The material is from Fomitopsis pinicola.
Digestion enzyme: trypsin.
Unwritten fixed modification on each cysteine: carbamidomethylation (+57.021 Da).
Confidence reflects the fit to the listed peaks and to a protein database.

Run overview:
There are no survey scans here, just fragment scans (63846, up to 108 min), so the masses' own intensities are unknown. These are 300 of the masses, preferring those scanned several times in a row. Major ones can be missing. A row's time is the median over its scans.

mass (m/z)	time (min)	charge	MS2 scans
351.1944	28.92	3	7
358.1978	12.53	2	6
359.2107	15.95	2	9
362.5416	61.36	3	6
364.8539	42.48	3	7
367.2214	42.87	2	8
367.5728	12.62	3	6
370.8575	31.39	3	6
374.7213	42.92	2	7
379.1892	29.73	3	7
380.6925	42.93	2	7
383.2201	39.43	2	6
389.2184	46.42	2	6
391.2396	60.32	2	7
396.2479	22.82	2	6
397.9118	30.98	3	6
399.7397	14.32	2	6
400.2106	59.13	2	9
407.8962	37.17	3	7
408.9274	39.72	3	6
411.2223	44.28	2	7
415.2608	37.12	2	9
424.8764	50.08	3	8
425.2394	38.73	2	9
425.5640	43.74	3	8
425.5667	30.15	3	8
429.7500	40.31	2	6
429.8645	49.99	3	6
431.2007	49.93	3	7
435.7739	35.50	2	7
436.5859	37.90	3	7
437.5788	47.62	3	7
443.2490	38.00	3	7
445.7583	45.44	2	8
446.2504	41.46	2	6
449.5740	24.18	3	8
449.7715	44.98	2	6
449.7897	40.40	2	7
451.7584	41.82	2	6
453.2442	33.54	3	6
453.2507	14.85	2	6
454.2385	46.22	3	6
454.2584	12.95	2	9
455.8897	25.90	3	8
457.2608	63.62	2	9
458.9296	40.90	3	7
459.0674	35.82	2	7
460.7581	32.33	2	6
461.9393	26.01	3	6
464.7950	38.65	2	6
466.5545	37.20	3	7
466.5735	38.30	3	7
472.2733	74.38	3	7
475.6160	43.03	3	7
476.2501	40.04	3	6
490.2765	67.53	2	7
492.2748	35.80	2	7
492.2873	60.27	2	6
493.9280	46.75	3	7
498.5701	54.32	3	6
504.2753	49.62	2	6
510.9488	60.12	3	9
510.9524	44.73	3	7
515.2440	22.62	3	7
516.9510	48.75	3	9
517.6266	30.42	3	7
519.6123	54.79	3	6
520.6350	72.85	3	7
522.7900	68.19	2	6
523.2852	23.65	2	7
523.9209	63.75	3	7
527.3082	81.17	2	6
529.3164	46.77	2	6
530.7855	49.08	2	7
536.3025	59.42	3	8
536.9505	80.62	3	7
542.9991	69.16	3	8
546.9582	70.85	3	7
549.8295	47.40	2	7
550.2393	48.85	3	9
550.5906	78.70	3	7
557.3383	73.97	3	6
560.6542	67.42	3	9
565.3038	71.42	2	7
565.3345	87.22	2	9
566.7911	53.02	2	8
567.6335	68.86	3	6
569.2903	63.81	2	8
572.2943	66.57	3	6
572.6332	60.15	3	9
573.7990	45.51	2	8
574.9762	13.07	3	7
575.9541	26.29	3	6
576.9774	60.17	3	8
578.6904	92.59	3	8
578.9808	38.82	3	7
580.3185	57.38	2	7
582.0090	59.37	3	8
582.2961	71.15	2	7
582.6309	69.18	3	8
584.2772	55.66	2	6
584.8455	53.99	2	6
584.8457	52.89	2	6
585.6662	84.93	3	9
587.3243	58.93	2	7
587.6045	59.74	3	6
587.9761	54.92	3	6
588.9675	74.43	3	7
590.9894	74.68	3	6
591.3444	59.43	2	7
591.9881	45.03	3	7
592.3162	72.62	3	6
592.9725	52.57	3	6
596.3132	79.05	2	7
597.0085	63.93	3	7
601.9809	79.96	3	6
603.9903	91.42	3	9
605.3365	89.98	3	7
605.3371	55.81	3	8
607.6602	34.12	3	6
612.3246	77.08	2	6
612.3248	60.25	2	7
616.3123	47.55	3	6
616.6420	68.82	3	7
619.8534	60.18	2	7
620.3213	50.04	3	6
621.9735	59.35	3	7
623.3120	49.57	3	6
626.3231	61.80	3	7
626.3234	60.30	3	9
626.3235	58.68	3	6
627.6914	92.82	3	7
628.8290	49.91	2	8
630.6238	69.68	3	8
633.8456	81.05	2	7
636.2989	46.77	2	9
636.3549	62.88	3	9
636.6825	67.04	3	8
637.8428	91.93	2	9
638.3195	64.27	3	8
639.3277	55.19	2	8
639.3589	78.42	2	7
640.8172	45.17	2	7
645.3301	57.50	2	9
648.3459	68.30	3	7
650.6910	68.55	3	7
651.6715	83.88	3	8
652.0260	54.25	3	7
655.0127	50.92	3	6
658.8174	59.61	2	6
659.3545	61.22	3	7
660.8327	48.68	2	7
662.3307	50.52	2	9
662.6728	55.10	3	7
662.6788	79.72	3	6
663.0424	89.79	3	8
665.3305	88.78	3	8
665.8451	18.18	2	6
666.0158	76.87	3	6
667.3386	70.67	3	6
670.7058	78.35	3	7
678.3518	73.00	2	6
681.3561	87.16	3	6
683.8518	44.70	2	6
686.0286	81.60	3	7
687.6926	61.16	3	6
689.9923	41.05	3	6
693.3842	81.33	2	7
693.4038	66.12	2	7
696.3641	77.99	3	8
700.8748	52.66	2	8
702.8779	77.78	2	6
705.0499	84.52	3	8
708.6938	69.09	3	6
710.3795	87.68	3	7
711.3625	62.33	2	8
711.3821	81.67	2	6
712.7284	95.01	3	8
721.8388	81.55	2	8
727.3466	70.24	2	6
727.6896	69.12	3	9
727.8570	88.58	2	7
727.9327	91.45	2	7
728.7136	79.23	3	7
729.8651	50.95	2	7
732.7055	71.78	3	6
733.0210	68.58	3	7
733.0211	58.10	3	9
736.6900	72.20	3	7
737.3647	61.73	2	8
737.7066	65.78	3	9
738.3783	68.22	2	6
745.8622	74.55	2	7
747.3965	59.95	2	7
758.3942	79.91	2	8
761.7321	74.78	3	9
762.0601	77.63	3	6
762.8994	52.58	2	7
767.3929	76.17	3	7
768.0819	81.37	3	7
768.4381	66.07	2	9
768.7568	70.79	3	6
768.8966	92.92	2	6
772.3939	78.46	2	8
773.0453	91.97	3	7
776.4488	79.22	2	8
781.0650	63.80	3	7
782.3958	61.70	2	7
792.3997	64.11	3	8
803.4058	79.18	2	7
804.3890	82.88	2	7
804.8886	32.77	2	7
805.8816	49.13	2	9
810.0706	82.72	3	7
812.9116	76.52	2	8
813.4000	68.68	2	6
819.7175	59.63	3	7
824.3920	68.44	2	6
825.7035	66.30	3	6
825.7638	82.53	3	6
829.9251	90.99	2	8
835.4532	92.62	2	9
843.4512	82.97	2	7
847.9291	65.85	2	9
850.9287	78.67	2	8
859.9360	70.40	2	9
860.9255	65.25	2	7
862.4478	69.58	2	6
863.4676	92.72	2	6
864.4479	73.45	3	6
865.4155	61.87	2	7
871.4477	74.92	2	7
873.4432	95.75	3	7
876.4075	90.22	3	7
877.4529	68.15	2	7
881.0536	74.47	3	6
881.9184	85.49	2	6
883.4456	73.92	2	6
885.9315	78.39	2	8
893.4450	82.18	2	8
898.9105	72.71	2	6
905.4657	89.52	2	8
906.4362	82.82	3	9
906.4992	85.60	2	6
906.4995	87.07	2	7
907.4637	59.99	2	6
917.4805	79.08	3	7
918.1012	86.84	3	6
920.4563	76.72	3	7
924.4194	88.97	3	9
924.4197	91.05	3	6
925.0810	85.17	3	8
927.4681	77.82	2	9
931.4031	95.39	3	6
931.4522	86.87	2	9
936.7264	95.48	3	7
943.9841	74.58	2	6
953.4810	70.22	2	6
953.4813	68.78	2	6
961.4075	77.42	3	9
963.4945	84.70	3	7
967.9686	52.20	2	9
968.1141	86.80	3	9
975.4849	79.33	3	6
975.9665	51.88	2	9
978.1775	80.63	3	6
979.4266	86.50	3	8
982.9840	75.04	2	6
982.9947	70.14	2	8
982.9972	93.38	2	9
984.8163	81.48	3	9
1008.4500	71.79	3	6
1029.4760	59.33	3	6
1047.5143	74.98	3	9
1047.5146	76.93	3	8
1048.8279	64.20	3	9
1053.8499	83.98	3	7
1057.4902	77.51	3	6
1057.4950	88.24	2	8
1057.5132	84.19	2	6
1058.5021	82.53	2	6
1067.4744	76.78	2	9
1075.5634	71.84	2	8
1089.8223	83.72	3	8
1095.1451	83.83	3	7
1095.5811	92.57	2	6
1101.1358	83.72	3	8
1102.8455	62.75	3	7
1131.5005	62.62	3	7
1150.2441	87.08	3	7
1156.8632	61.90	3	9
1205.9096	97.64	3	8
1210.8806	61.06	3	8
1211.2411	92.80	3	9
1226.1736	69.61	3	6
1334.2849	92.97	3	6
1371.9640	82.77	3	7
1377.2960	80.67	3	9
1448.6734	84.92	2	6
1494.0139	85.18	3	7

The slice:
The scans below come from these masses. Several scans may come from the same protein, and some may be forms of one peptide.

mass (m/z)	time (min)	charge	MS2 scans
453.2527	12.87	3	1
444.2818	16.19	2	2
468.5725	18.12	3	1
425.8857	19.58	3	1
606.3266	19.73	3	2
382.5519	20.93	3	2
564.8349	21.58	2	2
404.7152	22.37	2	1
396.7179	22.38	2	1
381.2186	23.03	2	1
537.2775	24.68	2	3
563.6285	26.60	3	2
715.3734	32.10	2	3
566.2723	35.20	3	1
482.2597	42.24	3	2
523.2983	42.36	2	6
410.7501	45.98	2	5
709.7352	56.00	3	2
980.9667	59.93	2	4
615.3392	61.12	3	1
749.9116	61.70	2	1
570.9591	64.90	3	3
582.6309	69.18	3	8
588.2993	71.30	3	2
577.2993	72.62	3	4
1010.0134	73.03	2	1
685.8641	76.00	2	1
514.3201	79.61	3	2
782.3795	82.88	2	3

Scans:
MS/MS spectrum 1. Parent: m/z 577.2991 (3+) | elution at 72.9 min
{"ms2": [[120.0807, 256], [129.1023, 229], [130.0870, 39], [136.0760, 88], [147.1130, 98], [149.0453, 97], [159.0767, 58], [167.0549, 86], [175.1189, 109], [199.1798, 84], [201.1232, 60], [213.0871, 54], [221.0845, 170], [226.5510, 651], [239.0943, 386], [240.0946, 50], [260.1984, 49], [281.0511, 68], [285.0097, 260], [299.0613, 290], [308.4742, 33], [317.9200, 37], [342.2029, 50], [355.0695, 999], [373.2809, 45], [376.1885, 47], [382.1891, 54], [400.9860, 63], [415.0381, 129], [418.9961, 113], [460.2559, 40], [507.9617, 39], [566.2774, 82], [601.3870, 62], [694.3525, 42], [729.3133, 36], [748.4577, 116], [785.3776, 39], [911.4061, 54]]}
Fragment ions:
* 147.1130 = y1
* 260.1984 = y2
* 373.2809 = y3
* 601.3870 = y5
* 748.4577 = y6
* 382.1891 = b3
* 911.4061 = b8
* 129.1023 = y1-H2O
* 130.0870 = y1-NH3
* 566.2774 = b5-H2O
* 120.0807 = immonium F
Suggested sequence: MLHTTPDDAFDIIIK - 99%
From: NAD-binding protein (FOMPIDRAFT_1024125, S8E8I2, Fomitopsis schrenkii)

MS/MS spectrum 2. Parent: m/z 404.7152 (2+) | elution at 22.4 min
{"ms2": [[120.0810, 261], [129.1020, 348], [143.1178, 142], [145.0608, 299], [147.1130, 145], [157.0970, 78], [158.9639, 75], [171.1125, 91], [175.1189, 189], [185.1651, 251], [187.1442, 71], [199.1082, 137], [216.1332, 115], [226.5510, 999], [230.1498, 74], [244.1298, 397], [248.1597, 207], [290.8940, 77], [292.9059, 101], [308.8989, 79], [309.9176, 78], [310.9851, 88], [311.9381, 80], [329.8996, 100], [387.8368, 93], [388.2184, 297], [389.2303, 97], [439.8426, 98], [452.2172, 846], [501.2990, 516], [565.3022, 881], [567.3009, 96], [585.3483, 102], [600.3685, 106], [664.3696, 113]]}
Fragment ions:
* 147.1130 = y1
* 248.1597 = y2
* 452.2172 = y4
* 565.3022 = y5
* 664.3696 = y6
* 145.0608 = b2
* 244.1298 = b3
* 129.1020 = y1-H2O
* 230.1498 = y2-H2O
* 388.2184 = y4-CH4SO
* 600.3685 = y6-CH4SO
* 216.1332 = a3
Suggested sequence: SGVIGM[Oxidation]TK - 99%
From: NAD-binding protein (FOMPIDRAFT_1024125, S8E8I2, Fomitopsis schrenkii)

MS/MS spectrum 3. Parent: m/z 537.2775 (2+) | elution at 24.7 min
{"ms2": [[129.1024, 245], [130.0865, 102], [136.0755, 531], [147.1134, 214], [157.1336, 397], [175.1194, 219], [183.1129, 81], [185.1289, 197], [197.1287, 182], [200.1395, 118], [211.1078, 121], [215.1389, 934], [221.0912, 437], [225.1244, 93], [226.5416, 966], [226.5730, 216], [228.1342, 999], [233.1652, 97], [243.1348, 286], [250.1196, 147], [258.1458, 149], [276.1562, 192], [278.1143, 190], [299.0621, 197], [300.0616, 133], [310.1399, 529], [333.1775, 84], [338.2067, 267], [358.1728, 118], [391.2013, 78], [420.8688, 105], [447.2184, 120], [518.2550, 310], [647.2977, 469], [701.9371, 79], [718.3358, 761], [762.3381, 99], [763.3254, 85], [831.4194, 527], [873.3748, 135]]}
Fragment ions:
* 147.1134 = y1
* 276.1562 = y2
* 333.1775 = y3
* 447.2184 = y4
* 518.2550 = y5
* 647.2977 = y6
* 718.3358 = y7
* 831.4194 = y8
* 243.1348 = b2
* 129.1024 = y1-H2O
* 130.0865 = y1-NH3
* 258.1458 = y2-H2O
* 225.1244 = b2-H2O
* 338.2067 = b3-H2O
* 215.1389 = a2
* 157.1336 = internal LA-CO
* 185.1289 = internal LA
Suggested sequence: ELLAEANGEK - 99%
From: Ribosomal protein (FOMPIDRAFT_1023591, S8EC97, Fomitopsis schrenkii)

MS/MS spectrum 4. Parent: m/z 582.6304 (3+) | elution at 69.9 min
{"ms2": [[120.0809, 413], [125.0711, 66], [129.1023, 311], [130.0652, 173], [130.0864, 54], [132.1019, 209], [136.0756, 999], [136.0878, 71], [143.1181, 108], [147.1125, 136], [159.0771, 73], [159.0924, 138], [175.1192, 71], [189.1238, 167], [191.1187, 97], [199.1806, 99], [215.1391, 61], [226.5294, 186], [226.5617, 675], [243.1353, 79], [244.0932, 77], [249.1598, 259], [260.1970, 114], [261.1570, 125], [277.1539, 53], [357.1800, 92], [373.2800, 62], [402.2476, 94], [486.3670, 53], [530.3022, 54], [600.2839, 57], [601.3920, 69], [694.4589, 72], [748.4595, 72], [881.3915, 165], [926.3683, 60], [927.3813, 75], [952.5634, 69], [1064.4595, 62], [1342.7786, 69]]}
Compared with scan 1, the neutral mass is about 15.99 Da heavier. The peaks in common include that scan's y1, y2, y3, y5 and y6. Moved by the same mass: scan 1's b8 to 927.3813.
Fragment ions:
* 147.1125 = y1
* 260.1970 = y2
* 373.2800 = y3
* 486.3670 = y4
* 601.3920 = y5
* 748.4595 = y6
* 600.2839 = b5
* 927.3813 = b8
* 129.1023 = y1-H2O
* 130.0864 = y1-NH3
* 120.0809 = immonium F
Suggested sequence: M[Oxidation]LHTTPDDAFDIIIK - 99%
From: NAD-binding protein (FOMPIDRAFT_1024125, S8E8I2, Fomitopsis schrenkii)

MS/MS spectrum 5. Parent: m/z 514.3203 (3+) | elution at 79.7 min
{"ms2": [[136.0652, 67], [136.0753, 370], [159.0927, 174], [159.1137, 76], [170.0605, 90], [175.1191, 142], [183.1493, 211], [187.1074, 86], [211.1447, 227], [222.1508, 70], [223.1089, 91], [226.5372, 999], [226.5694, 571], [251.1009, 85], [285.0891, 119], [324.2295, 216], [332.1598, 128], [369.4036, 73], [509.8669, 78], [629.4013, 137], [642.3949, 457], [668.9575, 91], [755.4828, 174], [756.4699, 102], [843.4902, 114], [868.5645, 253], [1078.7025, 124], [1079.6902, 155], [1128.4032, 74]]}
Fragment ions:
* 175.1191 = y1
* 642.3949 = y5
* 755.4828 = y6
* 868.5645 = y7
* 1078.7025 = y9
* 187.1074 = b2
* 332.1598 = b3-H2O
* 159.1137 = a2
* 324.2295 = internal LPL
* 136.0753 = immonium Y
Suggested sequence: VSYLPLIIPEIKR - 99%
From: Autophagy protein 5 (FOMPIDRAFT_1039826, S8G3X5, Fomitopsis schrenkii)

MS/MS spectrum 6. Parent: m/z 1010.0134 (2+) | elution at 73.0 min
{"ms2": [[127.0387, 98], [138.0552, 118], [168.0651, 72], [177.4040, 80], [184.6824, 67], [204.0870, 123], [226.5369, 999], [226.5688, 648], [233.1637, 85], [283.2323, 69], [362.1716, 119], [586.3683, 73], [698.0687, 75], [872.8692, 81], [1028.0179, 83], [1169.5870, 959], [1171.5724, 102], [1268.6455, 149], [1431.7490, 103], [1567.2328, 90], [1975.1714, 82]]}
Fragment ions:
* 586.3683 = y5
* 1169.5870 = y10
* 1268.6455 = y11
* 1431.7490 = y12
* 233.1637 = a2
* 362.1716 = internal PTY
Suggested sequence: LFEPTYVPNEQDIVQAR - 90%
From: Heterotrimeric G protein alpha subunit 4 (FOMPIDRAFT_1024123, S8E4I1, Fomitopsis schrenkii)

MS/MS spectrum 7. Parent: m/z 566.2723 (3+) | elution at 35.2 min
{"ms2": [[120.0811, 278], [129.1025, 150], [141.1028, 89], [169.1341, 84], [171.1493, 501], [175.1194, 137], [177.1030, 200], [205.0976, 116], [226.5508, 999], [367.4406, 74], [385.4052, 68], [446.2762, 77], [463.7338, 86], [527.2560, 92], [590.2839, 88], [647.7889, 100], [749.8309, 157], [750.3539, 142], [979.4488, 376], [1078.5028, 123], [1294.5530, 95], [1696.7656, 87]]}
Fragment ions:
* 175.1194 = y1
* 979.4488 = y8
* 1078.5028 = y9
* 590.2839 = y10^2
* 1294.5530 = y11
* 647.7889 = y11^2
* 749.8309 = y13^2
* 171.1493 = a2
* 177.1030 = internal GF-CO
* 205.0976 = internal GF
* 120.0811 = immonium F
Suggested sequence: VVGFDTVDDESKTER - 90%
From: AMP deaminase (FOMPIDRAFT_1130263, S8DVA5, Fomitopsis schrenkii)

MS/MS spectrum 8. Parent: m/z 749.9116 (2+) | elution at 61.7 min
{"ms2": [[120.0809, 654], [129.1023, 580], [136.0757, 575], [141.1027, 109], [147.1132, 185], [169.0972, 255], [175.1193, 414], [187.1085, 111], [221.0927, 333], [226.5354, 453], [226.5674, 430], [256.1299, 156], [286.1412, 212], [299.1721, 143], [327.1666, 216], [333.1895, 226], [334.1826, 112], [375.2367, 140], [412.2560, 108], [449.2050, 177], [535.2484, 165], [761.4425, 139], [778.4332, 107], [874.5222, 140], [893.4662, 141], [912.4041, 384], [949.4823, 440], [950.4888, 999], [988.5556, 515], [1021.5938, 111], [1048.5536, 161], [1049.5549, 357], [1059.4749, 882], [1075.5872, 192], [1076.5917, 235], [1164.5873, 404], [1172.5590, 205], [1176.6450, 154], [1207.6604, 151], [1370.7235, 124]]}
Fragment ions:
* 147.1132 = y1
* 761.4425 = y7
* 874.5222 = y8
* 1021.5938 = y9
* 1207.6604 = y11
* 1370.7235 = y12
* 129.1023 = y1-H2O
* 120.0809 = immonium F
* 136.0757 = immonium Y
Suggested sequence: KYDAFLASETLIK - 99%
From: Ribosomal protein (FOMPIDRAFT_1023591, S8EC97, Fomitopsis schrenkii)
Another precursor seems to contribute: TGPAIFYVDSDGTR, 2+, precursor 749.86. Ions: y1 175.1193, b3 256.1299, b4 327.1666, y3 333.1895, y5 535.2484, y8 912.4041, y9 1059.4749, y10 1172.5590

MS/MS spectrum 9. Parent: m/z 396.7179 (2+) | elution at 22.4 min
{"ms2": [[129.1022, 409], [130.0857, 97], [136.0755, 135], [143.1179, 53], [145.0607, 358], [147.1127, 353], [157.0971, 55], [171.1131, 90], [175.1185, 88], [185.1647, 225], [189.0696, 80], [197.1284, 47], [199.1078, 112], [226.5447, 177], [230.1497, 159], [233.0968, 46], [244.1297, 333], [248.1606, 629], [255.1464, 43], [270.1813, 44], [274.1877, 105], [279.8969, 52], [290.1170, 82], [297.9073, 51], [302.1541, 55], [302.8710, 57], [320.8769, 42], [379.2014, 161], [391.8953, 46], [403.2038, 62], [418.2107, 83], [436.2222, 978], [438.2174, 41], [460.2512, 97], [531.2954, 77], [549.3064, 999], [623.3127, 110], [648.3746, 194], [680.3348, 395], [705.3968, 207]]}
Compared with scan 2, this peptide measures about 15.99 Da lighter. Recurring here: scan 2's b2, b3, y1 and y2. Moved by the same mass: scan 2's y4 to 436.2222, y5 to 549.3064, y6 to 648.3746.
Fragment ions:
* 147.1127 = y1
* 248.1606 = y2
* 379.2014 = y3
* 436.2222 = y4
* 549.3064 = y5
* 648.3746 = y6
* 705.3968 = y7
* 145.0607 = b2
* 244.1297 = b3
* 129.1022 = y1-H2O
* 130.0857 = y1-NH3
* 230.1497 = y2-H2O
* 418.2107 = y4-H2O
* 531.2954 = y5-H2O
* 143.1179 = internal IG-CO
* 157.0971 = internal GV
* 171.1131 = internal IG
* 189.0696 = internal GM
* 233.0968 = internal MT
* 270.1813 = internal GVI
* 290.1170 = internal GMT
* 302.1541 = internal IGM
* 403.2038 = internal IGMT
Suggested sequence: SGVIGMTK - 99%
From: NAD-binding protein (FOMPIDRAFT_1024125, S8E8I2, Fomitopsis schrenkii)

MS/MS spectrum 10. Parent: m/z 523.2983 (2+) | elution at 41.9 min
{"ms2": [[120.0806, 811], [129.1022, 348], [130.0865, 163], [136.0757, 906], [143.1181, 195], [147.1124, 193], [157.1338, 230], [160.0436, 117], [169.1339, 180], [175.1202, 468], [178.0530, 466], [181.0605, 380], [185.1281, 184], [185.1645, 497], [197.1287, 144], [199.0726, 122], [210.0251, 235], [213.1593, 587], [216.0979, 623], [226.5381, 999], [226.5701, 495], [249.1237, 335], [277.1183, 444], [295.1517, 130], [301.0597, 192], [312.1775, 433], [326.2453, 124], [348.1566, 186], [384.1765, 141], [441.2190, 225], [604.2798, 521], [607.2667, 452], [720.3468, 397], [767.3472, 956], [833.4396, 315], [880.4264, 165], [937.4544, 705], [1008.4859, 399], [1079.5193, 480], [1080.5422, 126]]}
Fragment ions:
* 147.1124 = y1
* 607.2667 = y7
* 720.3468 = y8
* 833.4396 = y9
* 213.1593 = b2
* 326.2453 = b3
* 129.1022 = y1-H2O
* 130.0865 = y1-NH3
* 185.1645 = a2
Suggested sequence: VLLLGSGDSGK - 90%
From: Heterotrimeric G protein alpha subunit 4 (FOMPIDRAFT_1024123, S8E4I1, Fomitopsis schrenkii)
Another precursor seems to contribute: SQFEAAGIYYEHR, 3+, precursor 524.25. Ions: y1 175.1202, b2 216.0979, y2 312.1775, y3 441.2190, y4 604.2798, y5 767.3472, y6 880.4264, y7 937.4544, y8 1008.4859, y9 1079.5193

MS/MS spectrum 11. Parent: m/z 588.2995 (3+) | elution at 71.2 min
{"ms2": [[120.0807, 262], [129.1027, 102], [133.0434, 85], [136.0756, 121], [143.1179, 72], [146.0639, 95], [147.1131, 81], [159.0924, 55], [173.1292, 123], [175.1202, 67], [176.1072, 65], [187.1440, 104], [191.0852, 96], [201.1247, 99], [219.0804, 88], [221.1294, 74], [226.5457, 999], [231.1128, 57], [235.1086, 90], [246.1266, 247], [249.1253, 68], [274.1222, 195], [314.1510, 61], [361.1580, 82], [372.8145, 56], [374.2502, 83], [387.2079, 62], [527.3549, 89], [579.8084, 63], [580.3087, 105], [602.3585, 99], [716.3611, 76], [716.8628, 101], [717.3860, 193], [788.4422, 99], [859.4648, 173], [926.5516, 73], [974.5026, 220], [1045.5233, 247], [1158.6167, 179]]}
Fragment ions:
* 147.1131 = y1
* 374.2502 = y3
* 602.3585 = y5
* 717.3860 = y6
* 859.4648 = y8
* 974.5026 = y9
* 1045.5233 = y10
* 1158.6167 = y11
* 579.8084 = y11^2
* 716.3611 = y13^2
* 219.0804 = b2
* 129.1027 = y1-H2O
* 201.1247 = y2-NH3
* 314.1510 = b3-H2O
* 191.0852 = a2
* 387.2079 = internal ICI
* 133.0434 = immonium C(cam)
* 716.8628 = y13^2 13C
Suggested sequence: MSICILADAADIDRAK - 99%
From: Ribosomal protein (FOMPIDRAFT_1023591, S8EC97, Fomitopsis schrenkii)

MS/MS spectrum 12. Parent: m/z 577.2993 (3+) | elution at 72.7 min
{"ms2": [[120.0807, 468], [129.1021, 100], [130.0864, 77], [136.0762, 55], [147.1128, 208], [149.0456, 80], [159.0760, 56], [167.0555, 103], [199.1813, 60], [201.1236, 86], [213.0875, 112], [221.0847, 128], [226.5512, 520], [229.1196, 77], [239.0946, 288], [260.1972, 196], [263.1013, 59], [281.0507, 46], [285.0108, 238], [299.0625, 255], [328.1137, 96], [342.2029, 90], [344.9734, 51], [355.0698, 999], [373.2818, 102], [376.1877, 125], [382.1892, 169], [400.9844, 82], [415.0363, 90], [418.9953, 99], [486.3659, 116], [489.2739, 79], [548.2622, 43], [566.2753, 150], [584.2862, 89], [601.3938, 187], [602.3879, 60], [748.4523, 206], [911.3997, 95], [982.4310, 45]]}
The same precursor as scan 1 and at about the same time. Recurring here: that scan's b3, b8, y1, y2, y3 and y5.
Fragment ions:
* 147.1128 = y1
* 260.1972 = y2
* 373.2818 = y3
* 486.3659 = y4
* 601.3938 = y5
* 382.1892 = b3
* 584.2862 = b5
* 911.3997 = b8
* 982.4310 = b9
* 129.1021 = y1-H2O
* 130.0864 = y1-NH3
* 566.2753 = b5-H2O
* 328.1137 = internal PDD
* 342.2029 = internal DII
* 376.1877 = internal FDI
* 489.2739 = internal FDII
* 120.0807 = immonium F
Suggested sequence: MLHTTPDDAFDIIIK - 99%
From: NAD-binding protein (FOMPIDRAFT_1024125, S8E8I2, Fomitopsis schrenkii)

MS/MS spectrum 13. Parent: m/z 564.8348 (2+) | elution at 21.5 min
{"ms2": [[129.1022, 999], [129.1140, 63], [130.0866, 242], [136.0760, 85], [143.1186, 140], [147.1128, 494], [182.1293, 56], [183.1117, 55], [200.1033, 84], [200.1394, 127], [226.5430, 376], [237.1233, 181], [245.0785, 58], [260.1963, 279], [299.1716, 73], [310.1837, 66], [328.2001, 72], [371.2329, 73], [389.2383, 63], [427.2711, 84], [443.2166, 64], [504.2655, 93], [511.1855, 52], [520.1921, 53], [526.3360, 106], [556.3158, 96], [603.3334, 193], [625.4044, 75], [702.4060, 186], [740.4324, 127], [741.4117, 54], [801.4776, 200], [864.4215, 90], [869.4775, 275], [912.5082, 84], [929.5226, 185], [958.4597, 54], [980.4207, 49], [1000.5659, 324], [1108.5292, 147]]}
Fragment ions:
* 147.1128 = y1
* 260.1963 = y2
* 389.2383 = y3
* 504.2655 = y4
* 603.3334 = y5
* 702.4060 = y6
* 801.4776 = y7
* 929.5226 = y8
* 1000.5659 = y9
* 200.1394 = b2
* 328.2001 = b3
* 427.2711 = b4
* 526.3360 = b5
* 625.4044 = b6
* 740.4324 = b7
* 869.4775 = b8
* 129.1022 = y1-H2O
* 130.0866 = y1-NH3
* 371.2329 = y3-H2O
* 912.5082 = y8-NH3
* 182.1293 = b2-H2O
* 183.1117 = b2-NH3
* 310.1837 = b3-H2O
* 556.3158 = precursor-NH3^2
* 200.1033 = internal AQ
* 245.0785 = internal DE
* 299.1716 = internal AQV
* 443.2166 = internal VVDE
Suggested sequence: KAQVVVDEIK - 99%
From: NAD-binding protein (FOMPIDRAFT_1024125, S8E8I2, Fomitopsis schrenkii)

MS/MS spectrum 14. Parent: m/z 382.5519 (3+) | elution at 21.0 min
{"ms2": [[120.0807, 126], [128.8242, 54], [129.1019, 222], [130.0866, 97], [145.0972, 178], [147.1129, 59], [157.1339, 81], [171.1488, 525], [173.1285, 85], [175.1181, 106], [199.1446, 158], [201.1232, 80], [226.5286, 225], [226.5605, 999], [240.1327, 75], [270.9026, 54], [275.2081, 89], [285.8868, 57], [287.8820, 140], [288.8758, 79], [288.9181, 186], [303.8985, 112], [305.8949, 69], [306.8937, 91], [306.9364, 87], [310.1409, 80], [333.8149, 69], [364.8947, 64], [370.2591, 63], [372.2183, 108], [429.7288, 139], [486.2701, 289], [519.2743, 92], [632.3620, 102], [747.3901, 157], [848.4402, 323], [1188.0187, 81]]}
Fragment ions:
* 147.1129 = y1
* 275.2081 = y2
* 519.2743 = y4
* 632.3620 = y5
* 747.3901 = y6
* 848.4402 = y7
* 199.1446 = b2
* 129.1019 = y1-H2O
* 130.0866 = y1-NH3
* 171.1488 = a2
Suggested sequence: VVVTDLDEKK - 99%
From: NAD-binding protein (FOMPIDRAFT_1024125, S8E8I2, Fomitopsis schrenkii)

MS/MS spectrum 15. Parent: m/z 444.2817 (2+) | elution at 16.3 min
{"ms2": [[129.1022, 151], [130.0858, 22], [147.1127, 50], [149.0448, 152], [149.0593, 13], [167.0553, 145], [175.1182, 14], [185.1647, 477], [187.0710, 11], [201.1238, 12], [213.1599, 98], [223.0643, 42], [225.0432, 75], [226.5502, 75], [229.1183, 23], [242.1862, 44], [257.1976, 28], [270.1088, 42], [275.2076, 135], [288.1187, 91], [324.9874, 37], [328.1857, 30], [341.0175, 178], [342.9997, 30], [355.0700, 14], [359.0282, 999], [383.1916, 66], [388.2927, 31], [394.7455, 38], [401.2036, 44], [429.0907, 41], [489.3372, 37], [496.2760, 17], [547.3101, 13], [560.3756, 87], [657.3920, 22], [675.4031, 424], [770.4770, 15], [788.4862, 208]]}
Fragment ions:
* 147.1127 = y1
* 275.2076 = y2
* 388.2927 = y3
* 489.3372 = y4
* 560.3756 = y5
* 675.4031 = y6
* 788.4862 = y7
* 394.7455 = y7^2
* 213.1599 = b2
* 328.1857 = b3
* 129.1022 = y1-H2O
* 130.0858 = y1-NH3
* 257.1976 = y2-H2O
* 657.3920 = y6-H2O
* 770.4770 = y7-H2O
* 185.1647 = a2
* 187.0710 = internal DA
* 201.1238 = internal LD-CO
* 229.1183 = internal LD
* 242.1862 = internal IK
* 270.1088 = internal DAT-H2O
* 288.1187 = internal DAT
* 401.2036 = internal LDAT
Suggested sequence: VLDATIKK - 99%
From: NAD-binding protein (FOMPIDRAFT_1024125, S8E8I2, Fomitopsis schrenkii)

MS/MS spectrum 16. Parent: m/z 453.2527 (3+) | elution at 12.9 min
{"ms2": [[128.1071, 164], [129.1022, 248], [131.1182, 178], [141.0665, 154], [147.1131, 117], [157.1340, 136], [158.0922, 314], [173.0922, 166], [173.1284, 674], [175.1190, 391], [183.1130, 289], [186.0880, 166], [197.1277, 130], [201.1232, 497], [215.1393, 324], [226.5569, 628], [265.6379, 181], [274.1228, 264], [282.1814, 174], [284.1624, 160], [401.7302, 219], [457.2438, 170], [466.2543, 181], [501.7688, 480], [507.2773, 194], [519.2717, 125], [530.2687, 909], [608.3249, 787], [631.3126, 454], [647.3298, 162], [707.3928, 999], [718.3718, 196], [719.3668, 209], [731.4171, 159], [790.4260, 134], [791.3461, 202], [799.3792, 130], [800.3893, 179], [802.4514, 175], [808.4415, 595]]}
Fragment ions:
* 175.1190 = y1
* 731.4171 = y6
* 802.4514 = y7
* 401.7302 = y7^2
* 466.2543 = y8^2
* 501.7688 = y9^2
* 158.0922 = y1-NH3
* 457.2438 = y8-H2O^2
* 519.2717 = b10-H2O^2
* 215.1393 = a2
Suggested sequence: ELLAEANGEKKR - 90%
From: Ribosomal protein (FOMPIDRAFT_1023591, S8EC97, Fomitopsis schrenkii)

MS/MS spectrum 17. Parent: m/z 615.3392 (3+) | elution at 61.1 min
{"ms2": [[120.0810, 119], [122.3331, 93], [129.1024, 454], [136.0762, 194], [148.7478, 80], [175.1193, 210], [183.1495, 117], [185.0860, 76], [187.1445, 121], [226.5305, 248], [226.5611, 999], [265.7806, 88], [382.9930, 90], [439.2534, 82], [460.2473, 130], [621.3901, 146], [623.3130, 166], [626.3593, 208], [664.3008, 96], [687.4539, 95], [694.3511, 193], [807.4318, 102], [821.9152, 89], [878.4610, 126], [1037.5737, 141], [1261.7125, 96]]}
Fragment ions: -
Suggested sequence: none found

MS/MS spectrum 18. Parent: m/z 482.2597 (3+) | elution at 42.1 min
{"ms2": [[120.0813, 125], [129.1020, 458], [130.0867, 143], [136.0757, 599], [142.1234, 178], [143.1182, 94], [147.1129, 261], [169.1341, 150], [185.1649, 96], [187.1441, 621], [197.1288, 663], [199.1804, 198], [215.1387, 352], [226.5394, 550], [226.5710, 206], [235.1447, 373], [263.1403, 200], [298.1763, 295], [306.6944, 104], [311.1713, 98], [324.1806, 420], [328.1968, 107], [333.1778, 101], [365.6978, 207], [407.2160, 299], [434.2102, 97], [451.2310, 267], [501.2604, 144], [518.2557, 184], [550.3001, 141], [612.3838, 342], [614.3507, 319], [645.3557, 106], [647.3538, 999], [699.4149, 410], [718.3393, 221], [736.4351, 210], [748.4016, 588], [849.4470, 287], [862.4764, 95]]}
Compared with scan 3, this peptide measures about 371.22 Da heavier. The peaks in common include scan 3's y1, y3, y5 and y7. Shifted by that mass: that scan's b2 to 614.3507 (b6 here).
Fragment ions:
* 147.1129 = y1
* 333.1778 = y3
* 518.2557 = y5
* 718.3393 = y7
* 501.2604 = b5
* 614.3507 = b6
* 129.1020 = y1-H2O
* 130.0867 = y1-NH3
* 407.2160 = y8-H2O^2
Suggested sequence: GSVKELLAEANGEK - 90%
From: Ribosomal protein (FOMPIDRAFT_1023591, S8EC97, Fomitopsis schrenkii)

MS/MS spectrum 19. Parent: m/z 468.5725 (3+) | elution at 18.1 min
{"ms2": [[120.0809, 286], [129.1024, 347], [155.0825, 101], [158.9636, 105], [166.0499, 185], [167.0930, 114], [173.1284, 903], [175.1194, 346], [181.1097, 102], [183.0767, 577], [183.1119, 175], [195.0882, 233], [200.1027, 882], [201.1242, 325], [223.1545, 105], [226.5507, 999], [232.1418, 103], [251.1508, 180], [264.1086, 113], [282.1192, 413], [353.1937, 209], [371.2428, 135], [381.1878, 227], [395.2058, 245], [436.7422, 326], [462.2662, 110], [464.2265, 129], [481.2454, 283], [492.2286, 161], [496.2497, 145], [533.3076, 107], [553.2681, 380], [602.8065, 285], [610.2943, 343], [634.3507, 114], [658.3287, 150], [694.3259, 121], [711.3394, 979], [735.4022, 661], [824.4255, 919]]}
Fragment ions:
* 175.1194 = y1
* 232.1418 = y2
* 395.2058 = y3
* 496.2497 = y4
* 610.2943 = y5
* 711.3394 = y6
* 824.4255 = y7
* 481.2454 = y8^2
* 553.2681 = y10^2
* 602.8065 = y11^2
* 200.1027 = b2
* 694.3259 = y6-NH3
* 658.3287 = y12-NH3^2
* 183.0767 = b2-NH3
* 167.0930 = internal GH-CO
* 195.0882 = internal GH
* 223.1545 = internal HL-CO
* 251.1508 = internal HL
* 264.1086 = internal SGH-H2O
* 282.1192 = internal SGH
* 381.1878 = internal VSGH
Suggested sequence: AQVSGHLTNTYGR - 99%
From: NAD-binding protein (FOMPIDRAFT_1024125, S8E8I2, Fomitopsis schrenkii)

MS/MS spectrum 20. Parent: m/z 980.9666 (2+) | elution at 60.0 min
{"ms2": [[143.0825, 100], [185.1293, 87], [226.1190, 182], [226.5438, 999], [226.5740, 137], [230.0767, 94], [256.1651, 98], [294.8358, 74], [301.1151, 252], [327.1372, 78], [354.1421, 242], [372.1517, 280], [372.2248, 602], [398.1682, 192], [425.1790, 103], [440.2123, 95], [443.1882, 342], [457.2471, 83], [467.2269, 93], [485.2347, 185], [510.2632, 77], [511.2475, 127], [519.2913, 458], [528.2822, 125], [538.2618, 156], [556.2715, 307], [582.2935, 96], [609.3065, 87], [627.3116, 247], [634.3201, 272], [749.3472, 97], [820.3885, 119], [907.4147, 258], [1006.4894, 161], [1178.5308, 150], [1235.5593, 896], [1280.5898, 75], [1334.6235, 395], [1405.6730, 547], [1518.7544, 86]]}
Fragment ions:
* 372.2248 = y3
* 519.2913 = y4
* 634.3201 = y5
* 749.3472 = y6
* 820.3885 = y7
* 907.4147 = y8
* 1006.4894 = y9
* 1178.5308 = y11
* 1235.5593 = y12
* 1334.6235 = y13
* 1405.6730 = y14
* 1518.7544 = y15
* 143.0825 = b2
* 372.1517 = b5
* 443.1882 = b6
* 556.2715 = b7
* 627.3116 = b8
* 354.1421 = b5-H2O
* 425.1790 = b6-H2O
* 538.2618 = b7-H2O
* 609.3065 = b8-H2O
* 528.2822 = a7
* 185.1293 = internal AL
* 226.1190 = internal PQ
* 230.0767 = internal GGD
* 256.1651 = internal ALA
* 301.1151 = internal AGGD
Suggested sequence: AAGGDALAVGGDVSADDFPQK - 99%
From: NAD-binding protein (FOMPIDRAFT_1024125, S8E8I2, Fomitopsis schrenkii)

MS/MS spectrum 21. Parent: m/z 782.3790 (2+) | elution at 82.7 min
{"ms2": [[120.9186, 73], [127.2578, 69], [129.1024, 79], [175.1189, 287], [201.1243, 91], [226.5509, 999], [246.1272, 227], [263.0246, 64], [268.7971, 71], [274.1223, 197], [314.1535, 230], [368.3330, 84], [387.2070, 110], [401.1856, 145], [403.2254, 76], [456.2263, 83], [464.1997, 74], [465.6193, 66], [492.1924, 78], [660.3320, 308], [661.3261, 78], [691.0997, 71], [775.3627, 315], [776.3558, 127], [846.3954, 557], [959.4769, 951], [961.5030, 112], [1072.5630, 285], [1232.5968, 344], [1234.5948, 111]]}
Against scan 11, the neutral mass is about 199.13 Da lighter. Shifted by that mass: scan 11's y3 to 175.1189 (y1 here), y5 to 403.2254 (y3 here), y8 to 660.3320 (y6 here), y9 to 775.3627 (y7 here), y10 to 846.3954 (y8 here).
Fragment ions:
* 175.1189 = y1
* 403.2254 = y3
* 660.3320 = y6
* 775.3627 = y7
* 846.3954 = y8
* 959.4769 = y9
* 1072.5630 = y10
* 1232.5968 = y11
* 492.1924 = b4
* 314.1535 = b3-H2O
* 464.1997 = a4
* 201.1243 = internal SI
* 246.1272 = internal IC-CO
* 274.1223 = internal IC
* 387.2070 = internal ICI
Suggested sequence: MSICILADAADIDR - 99%
From: Ribosomal protein (FOMPIDRAFT_1023591, S8EC97, Fomitopsis schrenkii)

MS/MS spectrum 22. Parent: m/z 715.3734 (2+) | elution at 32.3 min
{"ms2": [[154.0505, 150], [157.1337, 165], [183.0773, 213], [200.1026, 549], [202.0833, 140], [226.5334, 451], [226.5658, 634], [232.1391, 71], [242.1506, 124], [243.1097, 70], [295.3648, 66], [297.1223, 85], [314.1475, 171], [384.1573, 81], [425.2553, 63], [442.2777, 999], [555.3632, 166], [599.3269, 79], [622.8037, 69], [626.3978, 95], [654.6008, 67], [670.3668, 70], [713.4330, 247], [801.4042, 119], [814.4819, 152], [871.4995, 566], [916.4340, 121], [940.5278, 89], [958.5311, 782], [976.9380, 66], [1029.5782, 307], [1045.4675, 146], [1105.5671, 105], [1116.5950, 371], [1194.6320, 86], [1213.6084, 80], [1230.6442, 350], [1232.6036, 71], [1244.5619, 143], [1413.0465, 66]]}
Fragment ions:
* 232.1391 = y2
* 442.2777 = y4
* 555.3632 = y5
* 626.3978 = y6
* 713.4330 = y7
* 814.4819 = y8
* 871.4995 = y9
* 958.5311 = y10
* 1029.5782 = y11
* 1116.5950 = y12
* 1230.6442 = y13
* 200.1026 = b2
* 314.1475 = b3
* 425.2553 = y4-NH3
* 940.5278 = y10-H2O
* 1213.6084 = y13-NH3
* 183.0773 = b2-NH3
* 297.1223 = b3-NH3
* 384.1573 = b4-NH3
* 202.0833 = internal NS
* 243.1097 = internal QN
Suggested sequence: AQNSASGTSAIPLGR - 99%
From: NAD-binding protein (FOMPIDRAFT_1024125, S8E8I2, Fomitopsis schrenkii)

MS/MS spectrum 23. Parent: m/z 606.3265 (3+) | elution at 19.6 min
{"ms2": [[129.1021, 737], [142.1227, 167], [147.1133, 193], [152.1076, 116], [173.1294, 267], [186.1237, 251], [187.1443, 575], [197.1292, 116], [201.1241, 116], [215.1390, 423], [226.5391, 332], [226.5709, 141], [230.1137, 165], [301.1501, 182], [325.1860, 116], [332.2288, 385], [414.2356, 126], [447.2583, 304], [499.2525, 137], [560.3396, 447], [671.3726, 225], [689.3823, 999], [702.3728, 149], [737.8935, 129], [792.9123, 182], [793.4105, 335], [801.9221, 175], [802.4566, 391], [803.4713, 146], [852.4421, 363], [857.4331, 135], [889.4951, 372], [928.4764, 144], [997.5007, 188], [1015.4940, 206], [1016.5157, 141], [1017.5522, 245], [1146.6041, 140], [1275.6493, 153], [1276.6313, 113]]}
Fragment ions:
* 147.1133 = y1
* 332.2288 = y3
* 447.2583 = y4
* 560.3396 = y5
* 689.3823 = y6
* 802.4566 = y7
* 889.4951 = y8
* 1017.5522 = y10
* 1146.6041 = y11
* 1275.6493 = y12
* 702.3728 = y13^2
* 737.8935 = y14^2
* 801.9221 = y15^2
* 852.4421 = y16^2
* 215.1390 = b2
* 414.2356 = b4
* 671.3726 = b6
* 857.4331 = b8
* 928.4764 = b9
* 1015.4940 = b10
* 129.1021 = y1-H2O
* 792.9123 = y15-H2O^2
* 793.4105 = y15-NH3^2
* 197.1292 = b2-H2O
* 325.1860 = b3-H2O
* 997.5007 = b10-H2O
* 499.2525 = b10-H2O^2
* 187.1443 = a2
* 173.1294 = internal SI-CO
* 186.1237 = internal GK
* 201.1241 = internal SI
* 230.1137 = internal TQ
* 301.1501 = internal TQA
Suggested sequence: LTQAKEEGASIEIDGKK - 99%
From: NAD-binding protein (FOMPIDRAFT_1024125, S8E8I2, Fomitopsis schrenkii)

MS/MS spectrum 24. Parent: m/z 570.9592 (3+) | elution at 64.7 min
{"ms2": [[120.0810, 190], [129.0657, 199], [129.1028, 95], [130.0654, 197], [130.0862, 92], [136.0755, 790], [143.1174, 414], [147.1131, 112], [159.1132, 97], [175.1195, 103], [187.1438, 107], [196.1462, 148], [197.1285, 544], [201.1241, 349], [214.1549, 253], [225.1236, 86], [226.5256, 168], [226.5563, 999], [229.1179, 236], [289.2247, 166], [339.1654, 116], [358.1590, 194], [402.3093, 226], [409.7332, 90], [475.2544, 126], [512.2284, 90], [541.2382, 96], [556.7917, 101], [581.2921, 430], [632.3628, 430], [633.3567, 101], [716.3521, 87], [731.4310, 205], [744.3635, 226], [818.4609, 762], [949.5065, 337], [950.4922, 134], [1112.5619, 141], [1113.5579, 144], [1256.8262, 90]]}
Fragment ions:
* 147.1131 = y1
* 289.2247 = y2
* 402.3093 = y3
* 632.3628 = y5
* 731.4310 = y6
* 818.4609 = y7
* 409.7332 = y7^2
* 949.5065 = y8
* 475.2544 = y8^2
* 1112.5619 = y9
* 556.7917 = y9^2
* 129.1028 = y1-H2O
* 130.0862 = y1-NH3
* 225.1236 = b2-NH3
* 339.1654 = b3-H2O
* 581.2921 = b5-H2O
* 744.3635 = b6-H2O
* 214.1549 = a2
* 201.1241 = internal ID-CO
* 229.1179 = internal ID
* 358.1590 = internal DLE
* 136.0755 = immonium Y
* 1113.5579 = y9 13C
Suggested sequence: QIDLEYMSVDDLK[Methyl]K - 90%
From: Ribosomal protein (FOMPIDRAFT_1023591, S8EC97, Fomitopsis schrenkii)

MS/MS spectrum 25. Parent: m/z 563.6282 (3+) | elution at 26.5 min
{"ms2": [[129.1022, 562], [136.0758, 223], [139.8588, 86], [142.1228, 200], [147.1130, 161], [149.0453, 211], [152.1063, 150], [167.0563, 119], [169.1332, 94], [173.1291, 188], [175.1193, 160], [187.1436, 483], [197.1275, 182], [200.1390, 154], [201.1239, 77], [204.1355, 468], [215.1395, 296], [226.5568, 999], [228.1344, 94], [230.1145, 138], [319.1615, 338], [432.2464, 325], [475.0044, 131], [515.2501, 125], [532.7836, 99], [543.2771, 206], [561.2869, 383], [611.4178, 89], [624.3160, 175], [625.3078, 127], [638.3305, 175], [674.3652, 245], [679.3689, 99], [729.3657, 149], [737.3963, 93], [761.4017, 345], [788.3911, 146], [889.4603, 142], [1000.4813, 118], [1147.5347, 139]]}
Relative to scan 23, this peptide measures about 128.09 Da lighter. Shared peaks include scan 23's b2 and y1. Shifted by that mass: that scan's y3 to 204.1355 (y2 here), y4 to 319.1615 (y3 here), y5 to 432.2464 (y4 here), y6 to 561.2869 (y5 here), y7 to 674.3652 (y6 here).
Fragment ions:
* 147.1130 = y1
* 204.1355 = y2
* 319.1615 = y3
* 432.2464 = y4
* 561.2869 = y5
* 674.3652 = y6
* 761.4017 = y7
* 889.4603 = y9
* 1147.5347 = y11
* 638.3305 = y12^2
* 788.3911 = y15^2
* 215.1395 = b2
* 129.1022 = y1-H2O
* 543.2771 = y5-H2O
* 1000.4813 = y10-H2O
* 729.3657 = y14-NH3^2
* 197.1275 = b2-H2O
* 187.1436 = a2
* 173.1291 = internal SI-CO
* 200.1390 = internal AK
* 201.1239 = internal SI
* 230.1145 = internal TQ
Suggested sequence: LTQAKEEGASIEIDGK - 99%
From: NAD-binding protein (FOMPIDRAFT_1024125, S8E8I2, Fomitopsis schrenkii)

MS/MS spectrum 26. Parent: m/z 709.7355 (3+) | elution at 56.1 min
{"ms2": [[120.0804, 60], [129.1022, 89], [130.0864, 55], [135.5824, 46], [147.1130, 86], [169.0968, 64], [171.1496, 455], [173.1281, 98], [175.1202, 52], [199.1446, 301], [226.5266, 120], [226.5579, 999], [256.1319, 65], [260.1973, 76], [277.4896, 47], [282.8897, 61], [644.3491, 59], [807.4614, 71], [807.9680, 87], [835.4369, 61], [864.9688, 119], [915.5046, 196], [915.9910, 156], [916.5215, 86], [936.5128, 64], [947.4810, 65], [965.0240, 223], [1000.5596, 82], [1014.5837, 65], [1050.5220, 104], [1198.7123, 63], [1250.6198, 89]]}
Compared with scan 13, this peptide measures about 998.53 Da heavier. The peaks in common include that scan's y1, y2 and y9.
Fragment ions:
* 147.1130 = y1
* 260.1973 = y2
* 1000.5596 = y9
* 807.4614 = y14^2
* 864.9688 = y15^2
* 915.5046 = y16^2
* 965.0240 = y17^2
* 1014.5837 = y18^2
* 199.1446 = b2
* 129.1022 = y1-H2O
* 130.0864 = y1-NH3
* 171.1496 = a2
* 807.9680 = y14^2 13C
Suggested sequence: VVVTDLDEKKAQVVVDEIK - 90%
From: NAD-binding protein (FOMPIDRAFT_1024125, S8E8I2, Fomitopsis schrenkii)

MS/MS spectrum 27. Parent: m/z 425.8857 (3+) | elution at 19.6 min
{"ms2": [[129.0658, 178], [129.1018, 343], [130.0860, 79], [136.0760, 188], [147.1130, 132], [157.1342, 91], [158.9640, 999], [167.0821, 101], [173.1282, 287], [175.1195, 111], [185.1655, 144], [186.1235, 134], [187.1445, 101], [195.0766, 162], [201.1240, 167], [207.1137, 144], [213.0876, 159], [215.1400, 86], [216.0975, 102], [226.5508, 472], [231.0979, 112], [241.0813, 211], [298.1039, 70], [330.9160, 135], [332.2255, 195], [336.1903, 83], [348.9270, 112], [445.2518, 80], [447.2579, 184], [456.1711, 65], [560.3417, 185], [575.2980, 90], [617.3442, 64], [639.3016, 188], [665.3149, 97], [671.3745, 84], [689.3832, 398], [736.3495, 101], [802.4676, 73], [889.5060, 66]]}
Relative to scan 23, the neutral mass is about 541.32 Da lighter. Recurring here: that scan's y1, y3, y4, y5, y6, y7 and y8.
Fragment ions:
* 147.1130 = y1
* 332.2255 = y3
* 447.2579 = y4
* 560.3417 = y5
* 689.3832 = y6
* 802.4676 = y7
* 889.5060 = y8
* 445.2518 = y8^2
* 129.1018 = y1-H2O
* 130.0860 = y1-NH3
* 671.3745 = y6-H2O
* 336.1903 = y6-H2O^2
* 241.0813 = b2-H2O
* 298.1039 = b3-H2O
* 456.1711 = b5-H2O
* 231.0979 = a2
* 216.0975 = internal GAS
Suggested sequence: EEGASIEIDGKK - 99%
From: NAD-binding protein (FOMPIDRAFT_1024125, S8E8I2, Fomitopsis schrenkii)

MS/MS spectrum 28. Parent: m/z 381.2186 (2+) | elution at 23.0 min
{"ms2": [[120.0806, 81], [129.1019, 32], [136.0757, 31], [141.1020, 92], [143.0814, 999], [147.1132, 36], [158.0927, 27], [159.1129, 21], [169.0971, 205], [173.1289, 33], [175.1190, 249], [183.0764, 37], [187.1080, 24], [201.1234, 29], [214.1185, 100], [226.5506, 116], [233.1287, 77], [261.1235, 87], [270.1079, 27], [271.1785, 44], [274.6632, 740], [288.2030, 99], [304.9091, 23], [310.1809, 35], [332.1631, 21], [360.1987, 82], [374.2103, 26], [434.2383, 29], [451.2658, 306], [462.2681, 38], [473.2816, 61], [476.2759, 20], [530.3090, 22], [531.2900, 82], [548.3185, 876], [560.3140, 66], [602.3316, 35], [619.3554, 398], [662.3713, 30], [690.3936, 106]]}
Fragment ions:
* 175.1190 = y1
* 288.2030 = y2
* 451.2658 = y3
* 548.3185 = y4
* 274.6632 = y4^2
* 619.3554 = y5
* 310.1809 = y5^2
* 690.3936 = y6
* 143.0814 = b2
* 214.1185 = b3
* 158.0927 = y1-NH3
* 271.1785 = y2-NH3
* 434.2383 = y3-NH3
* 530.3090 = y4-H2O
* 531.2900 = y4-NH3
* 602.3316 = y5-NH3
* 141.1020 = internal AP-CO
* 169.0971 = internal AP
* 233.1287 = internal PY-CO
* 261.1235 = internal PY
* 332.1631 = internal APY
* 374.2103 = internal PYL
* 136.0757 = immonium Y
Suggested sequence: AAAPYLR - 98%
From: NAD-binding protein (FOMPIDRAFT_1024125, S8E8I2, Fomitopsis schrenkii)

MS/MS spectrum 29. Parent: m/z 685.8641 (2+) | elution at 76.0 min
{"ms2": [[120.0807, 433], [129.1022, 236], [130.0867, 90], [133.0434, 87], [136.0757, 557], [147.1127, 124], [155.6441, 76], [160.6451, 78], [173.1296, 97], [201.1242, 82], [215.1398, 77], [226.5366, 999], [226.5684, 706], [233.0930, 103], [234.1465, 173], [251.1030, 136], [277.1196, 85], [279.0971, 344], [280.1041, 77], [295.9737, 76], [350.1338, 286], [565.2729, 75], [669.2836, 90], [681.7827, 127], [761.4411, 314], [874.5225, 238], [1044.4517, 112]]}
Compared with scan 8, the neutral mass is about 128.10 Da lighter. The peaks in common include scan 8's y1, y7 and y8.
Fragment ions:
* 147.1127 = y1
* 761.4411 = y7
* 874.5225 = y8
* 279.0971 = b2
* 350.1338 = b3
* 129.1022 = y1-H2O
* 130.0867 = y1-NH3
* 251.1030 = a2
* 215.1398 = internal TL
* 120.0807 = immonium F
* 136.0757 = immonium Y
Suggested sequence: YDAFLASETLIK - 90%
From: Ribosomal protein (FOMPIDRAFT_1023591, S8EC97, Fomitopsis schrenkii)

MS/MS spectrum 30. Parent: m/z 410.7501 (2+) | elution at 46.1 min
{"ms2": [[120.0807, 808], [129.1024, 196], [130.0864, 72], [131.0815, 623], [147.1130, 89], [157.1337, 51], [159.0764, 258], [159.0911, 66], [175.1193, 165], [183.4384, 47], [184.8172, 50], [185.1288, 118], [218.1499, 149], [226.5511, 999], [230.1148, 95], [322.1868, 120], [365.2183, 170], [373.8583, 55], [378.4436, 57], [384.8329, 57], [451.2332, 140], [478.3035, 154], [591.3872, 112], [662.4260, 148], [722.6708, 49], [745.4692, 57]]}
Fragment ions:
* 147.1130 = y1
* 218.1499 = y2
* 365.2183 = y3
* 478.3035 = y4
* 591.3872 = y5
* 662.4260 = y6
* 159.0764 = b2
* 230.1148 = b3
* 129.1024 = y1-H2O
* 130.0864 = y1-NH3
* 131.0815 = a2
* 157.1337 = internal AL-CO
* 185.1288 = internal AL
* 120.0807 = immonium F
Suggested sequence: SAALLFAK - 99%
From: NAD-binding protein (FOMPIDRAFT_1024125, S8E8I2, Fomitopsis schrenkii)

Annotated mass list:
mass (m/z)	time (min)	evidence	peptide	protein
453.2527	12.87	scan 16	ELLAEANGEKKR	Ribosomal protein (S8EC97)
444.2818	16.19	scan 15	VLDATIKK	NAD-binding protein (S8E8I2)
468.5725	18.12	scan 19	AQVSGHLTNTYGR	NAD-binding protein (S8E8I2)
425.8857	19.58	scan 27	EEGASIEIDGKK	NAD-binding protein (S8E8I2)
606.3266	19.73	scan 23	LTQAKEEGASIEIDGKK	NAD-binding protein (S8E8I2)
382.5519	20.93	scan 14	VVVTDLDEKK	NAD-binding protein (S8E8I2)
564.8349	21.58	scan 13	KAQVVVDEIK	NAD-binding protein (S8E8I2)
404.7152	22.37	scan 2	SGVIGM[Oxidation]TK	NAD-binding protein (S8E8I2)
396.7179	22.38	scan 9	SGVIGMTK	NAD-binding protein (S8E8I2)
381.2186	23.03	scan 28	AAAPYLR	NAD-binding protein (S8E8I2)
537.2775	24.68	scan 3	ELLAEANGEK	Ribosomal protein (S8EC97)
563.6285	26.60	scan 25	LTQAKEEGASIEIDGK	NAD-binding protein (S8E8I2)
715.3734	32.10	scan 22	AQNSASGTSAIPLGR	NAD-binding protein (S8E8I2)
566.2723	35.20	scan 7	VVGFDTVDDESKTER	AMP deaminase (S8DVA5)
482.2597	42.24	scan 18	GSVKELLAEANGEK	Ribosomal protein (S8EC97)
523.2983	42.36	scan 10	VLLLGSGDSGK	Heterotrimeric G protein alpha subunit 4 (S8E4I1)
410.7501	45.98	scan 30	SAALLFAK	NAD-binding protein (S8E8I2)
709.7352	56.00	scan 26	VVVTDLDEKKAQVVVDEIK	NAD-binding protein (S8E8I2)
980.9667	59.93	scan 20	AAGGDALAVGGDVSADDFPQK	NAD-binding protein (S8E8I2)
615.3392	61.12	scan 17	unlabelled	-
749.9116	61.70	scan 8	KYDAFLASETLIK	Ribosomal protein (S8EC97)
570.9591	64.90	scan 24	QIDLEYMSVDDLK[Methyl]K	Ribosomal protein (S8EC97)
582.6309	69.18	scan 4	M[Oxidation]LHTTPDDAFDIIIK	NAD-binding protein (S8E8I2)
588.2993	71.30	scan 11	MSICILADAADIDRAK	Ribosomal protein (S8EC97)
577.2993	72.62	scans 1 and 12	MLHTTPDDAFDIIIK	NAD-binding protein (S8E8I2)
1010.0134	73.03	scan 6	LFEPTYVPNEQDIVQAR	Heterotrimeric G protein alpha subunit 4 (S8E4I1)
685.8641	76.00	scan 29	YDAFLASETLIK	Ribosomal protein (S8EC97)
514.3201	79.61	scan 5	VSYLPLIIPEIKR	Autophagy protein 5 (S8G3X5)
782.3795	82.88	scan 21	MSICILADAADIDR	Ribosomal protein (S8EC97)

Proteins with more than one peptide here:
- Scans 1, 2, 4, 9, 12, 13, 14, 15, 19, 20, 22, 23, 25, 26, 27, 28 and 30: 14 peptides of NAD-binding protein (FOMPIDRAFT_1024125, S8E8I2, Fomitopsis schrenkii). These scans cover residues 6-18, 37-44, 49-96, 114-128, 140-146, 179-186, 211-227 and 235-249 of its 284 residues.
- Scans 3, 8, 11, 16, 18, 21, 24 and 29: 8 peptides of Ribosomal protein (FOMPIDRAFT_1023591, S8EC97, Fomitopsis schrenkii). These scans cover residues 12-27, 64-93 and 107-119 of its 218 residues.
- Scans 6 and 10: 2 peptides of Heterotrimeric G protein alpha subunit 4 (FOMPIDRAFT_1024123, S8E4I1, Fomitopsis schrenkii). These scans cover residues 40-50 and 165-181 of its 360 residues.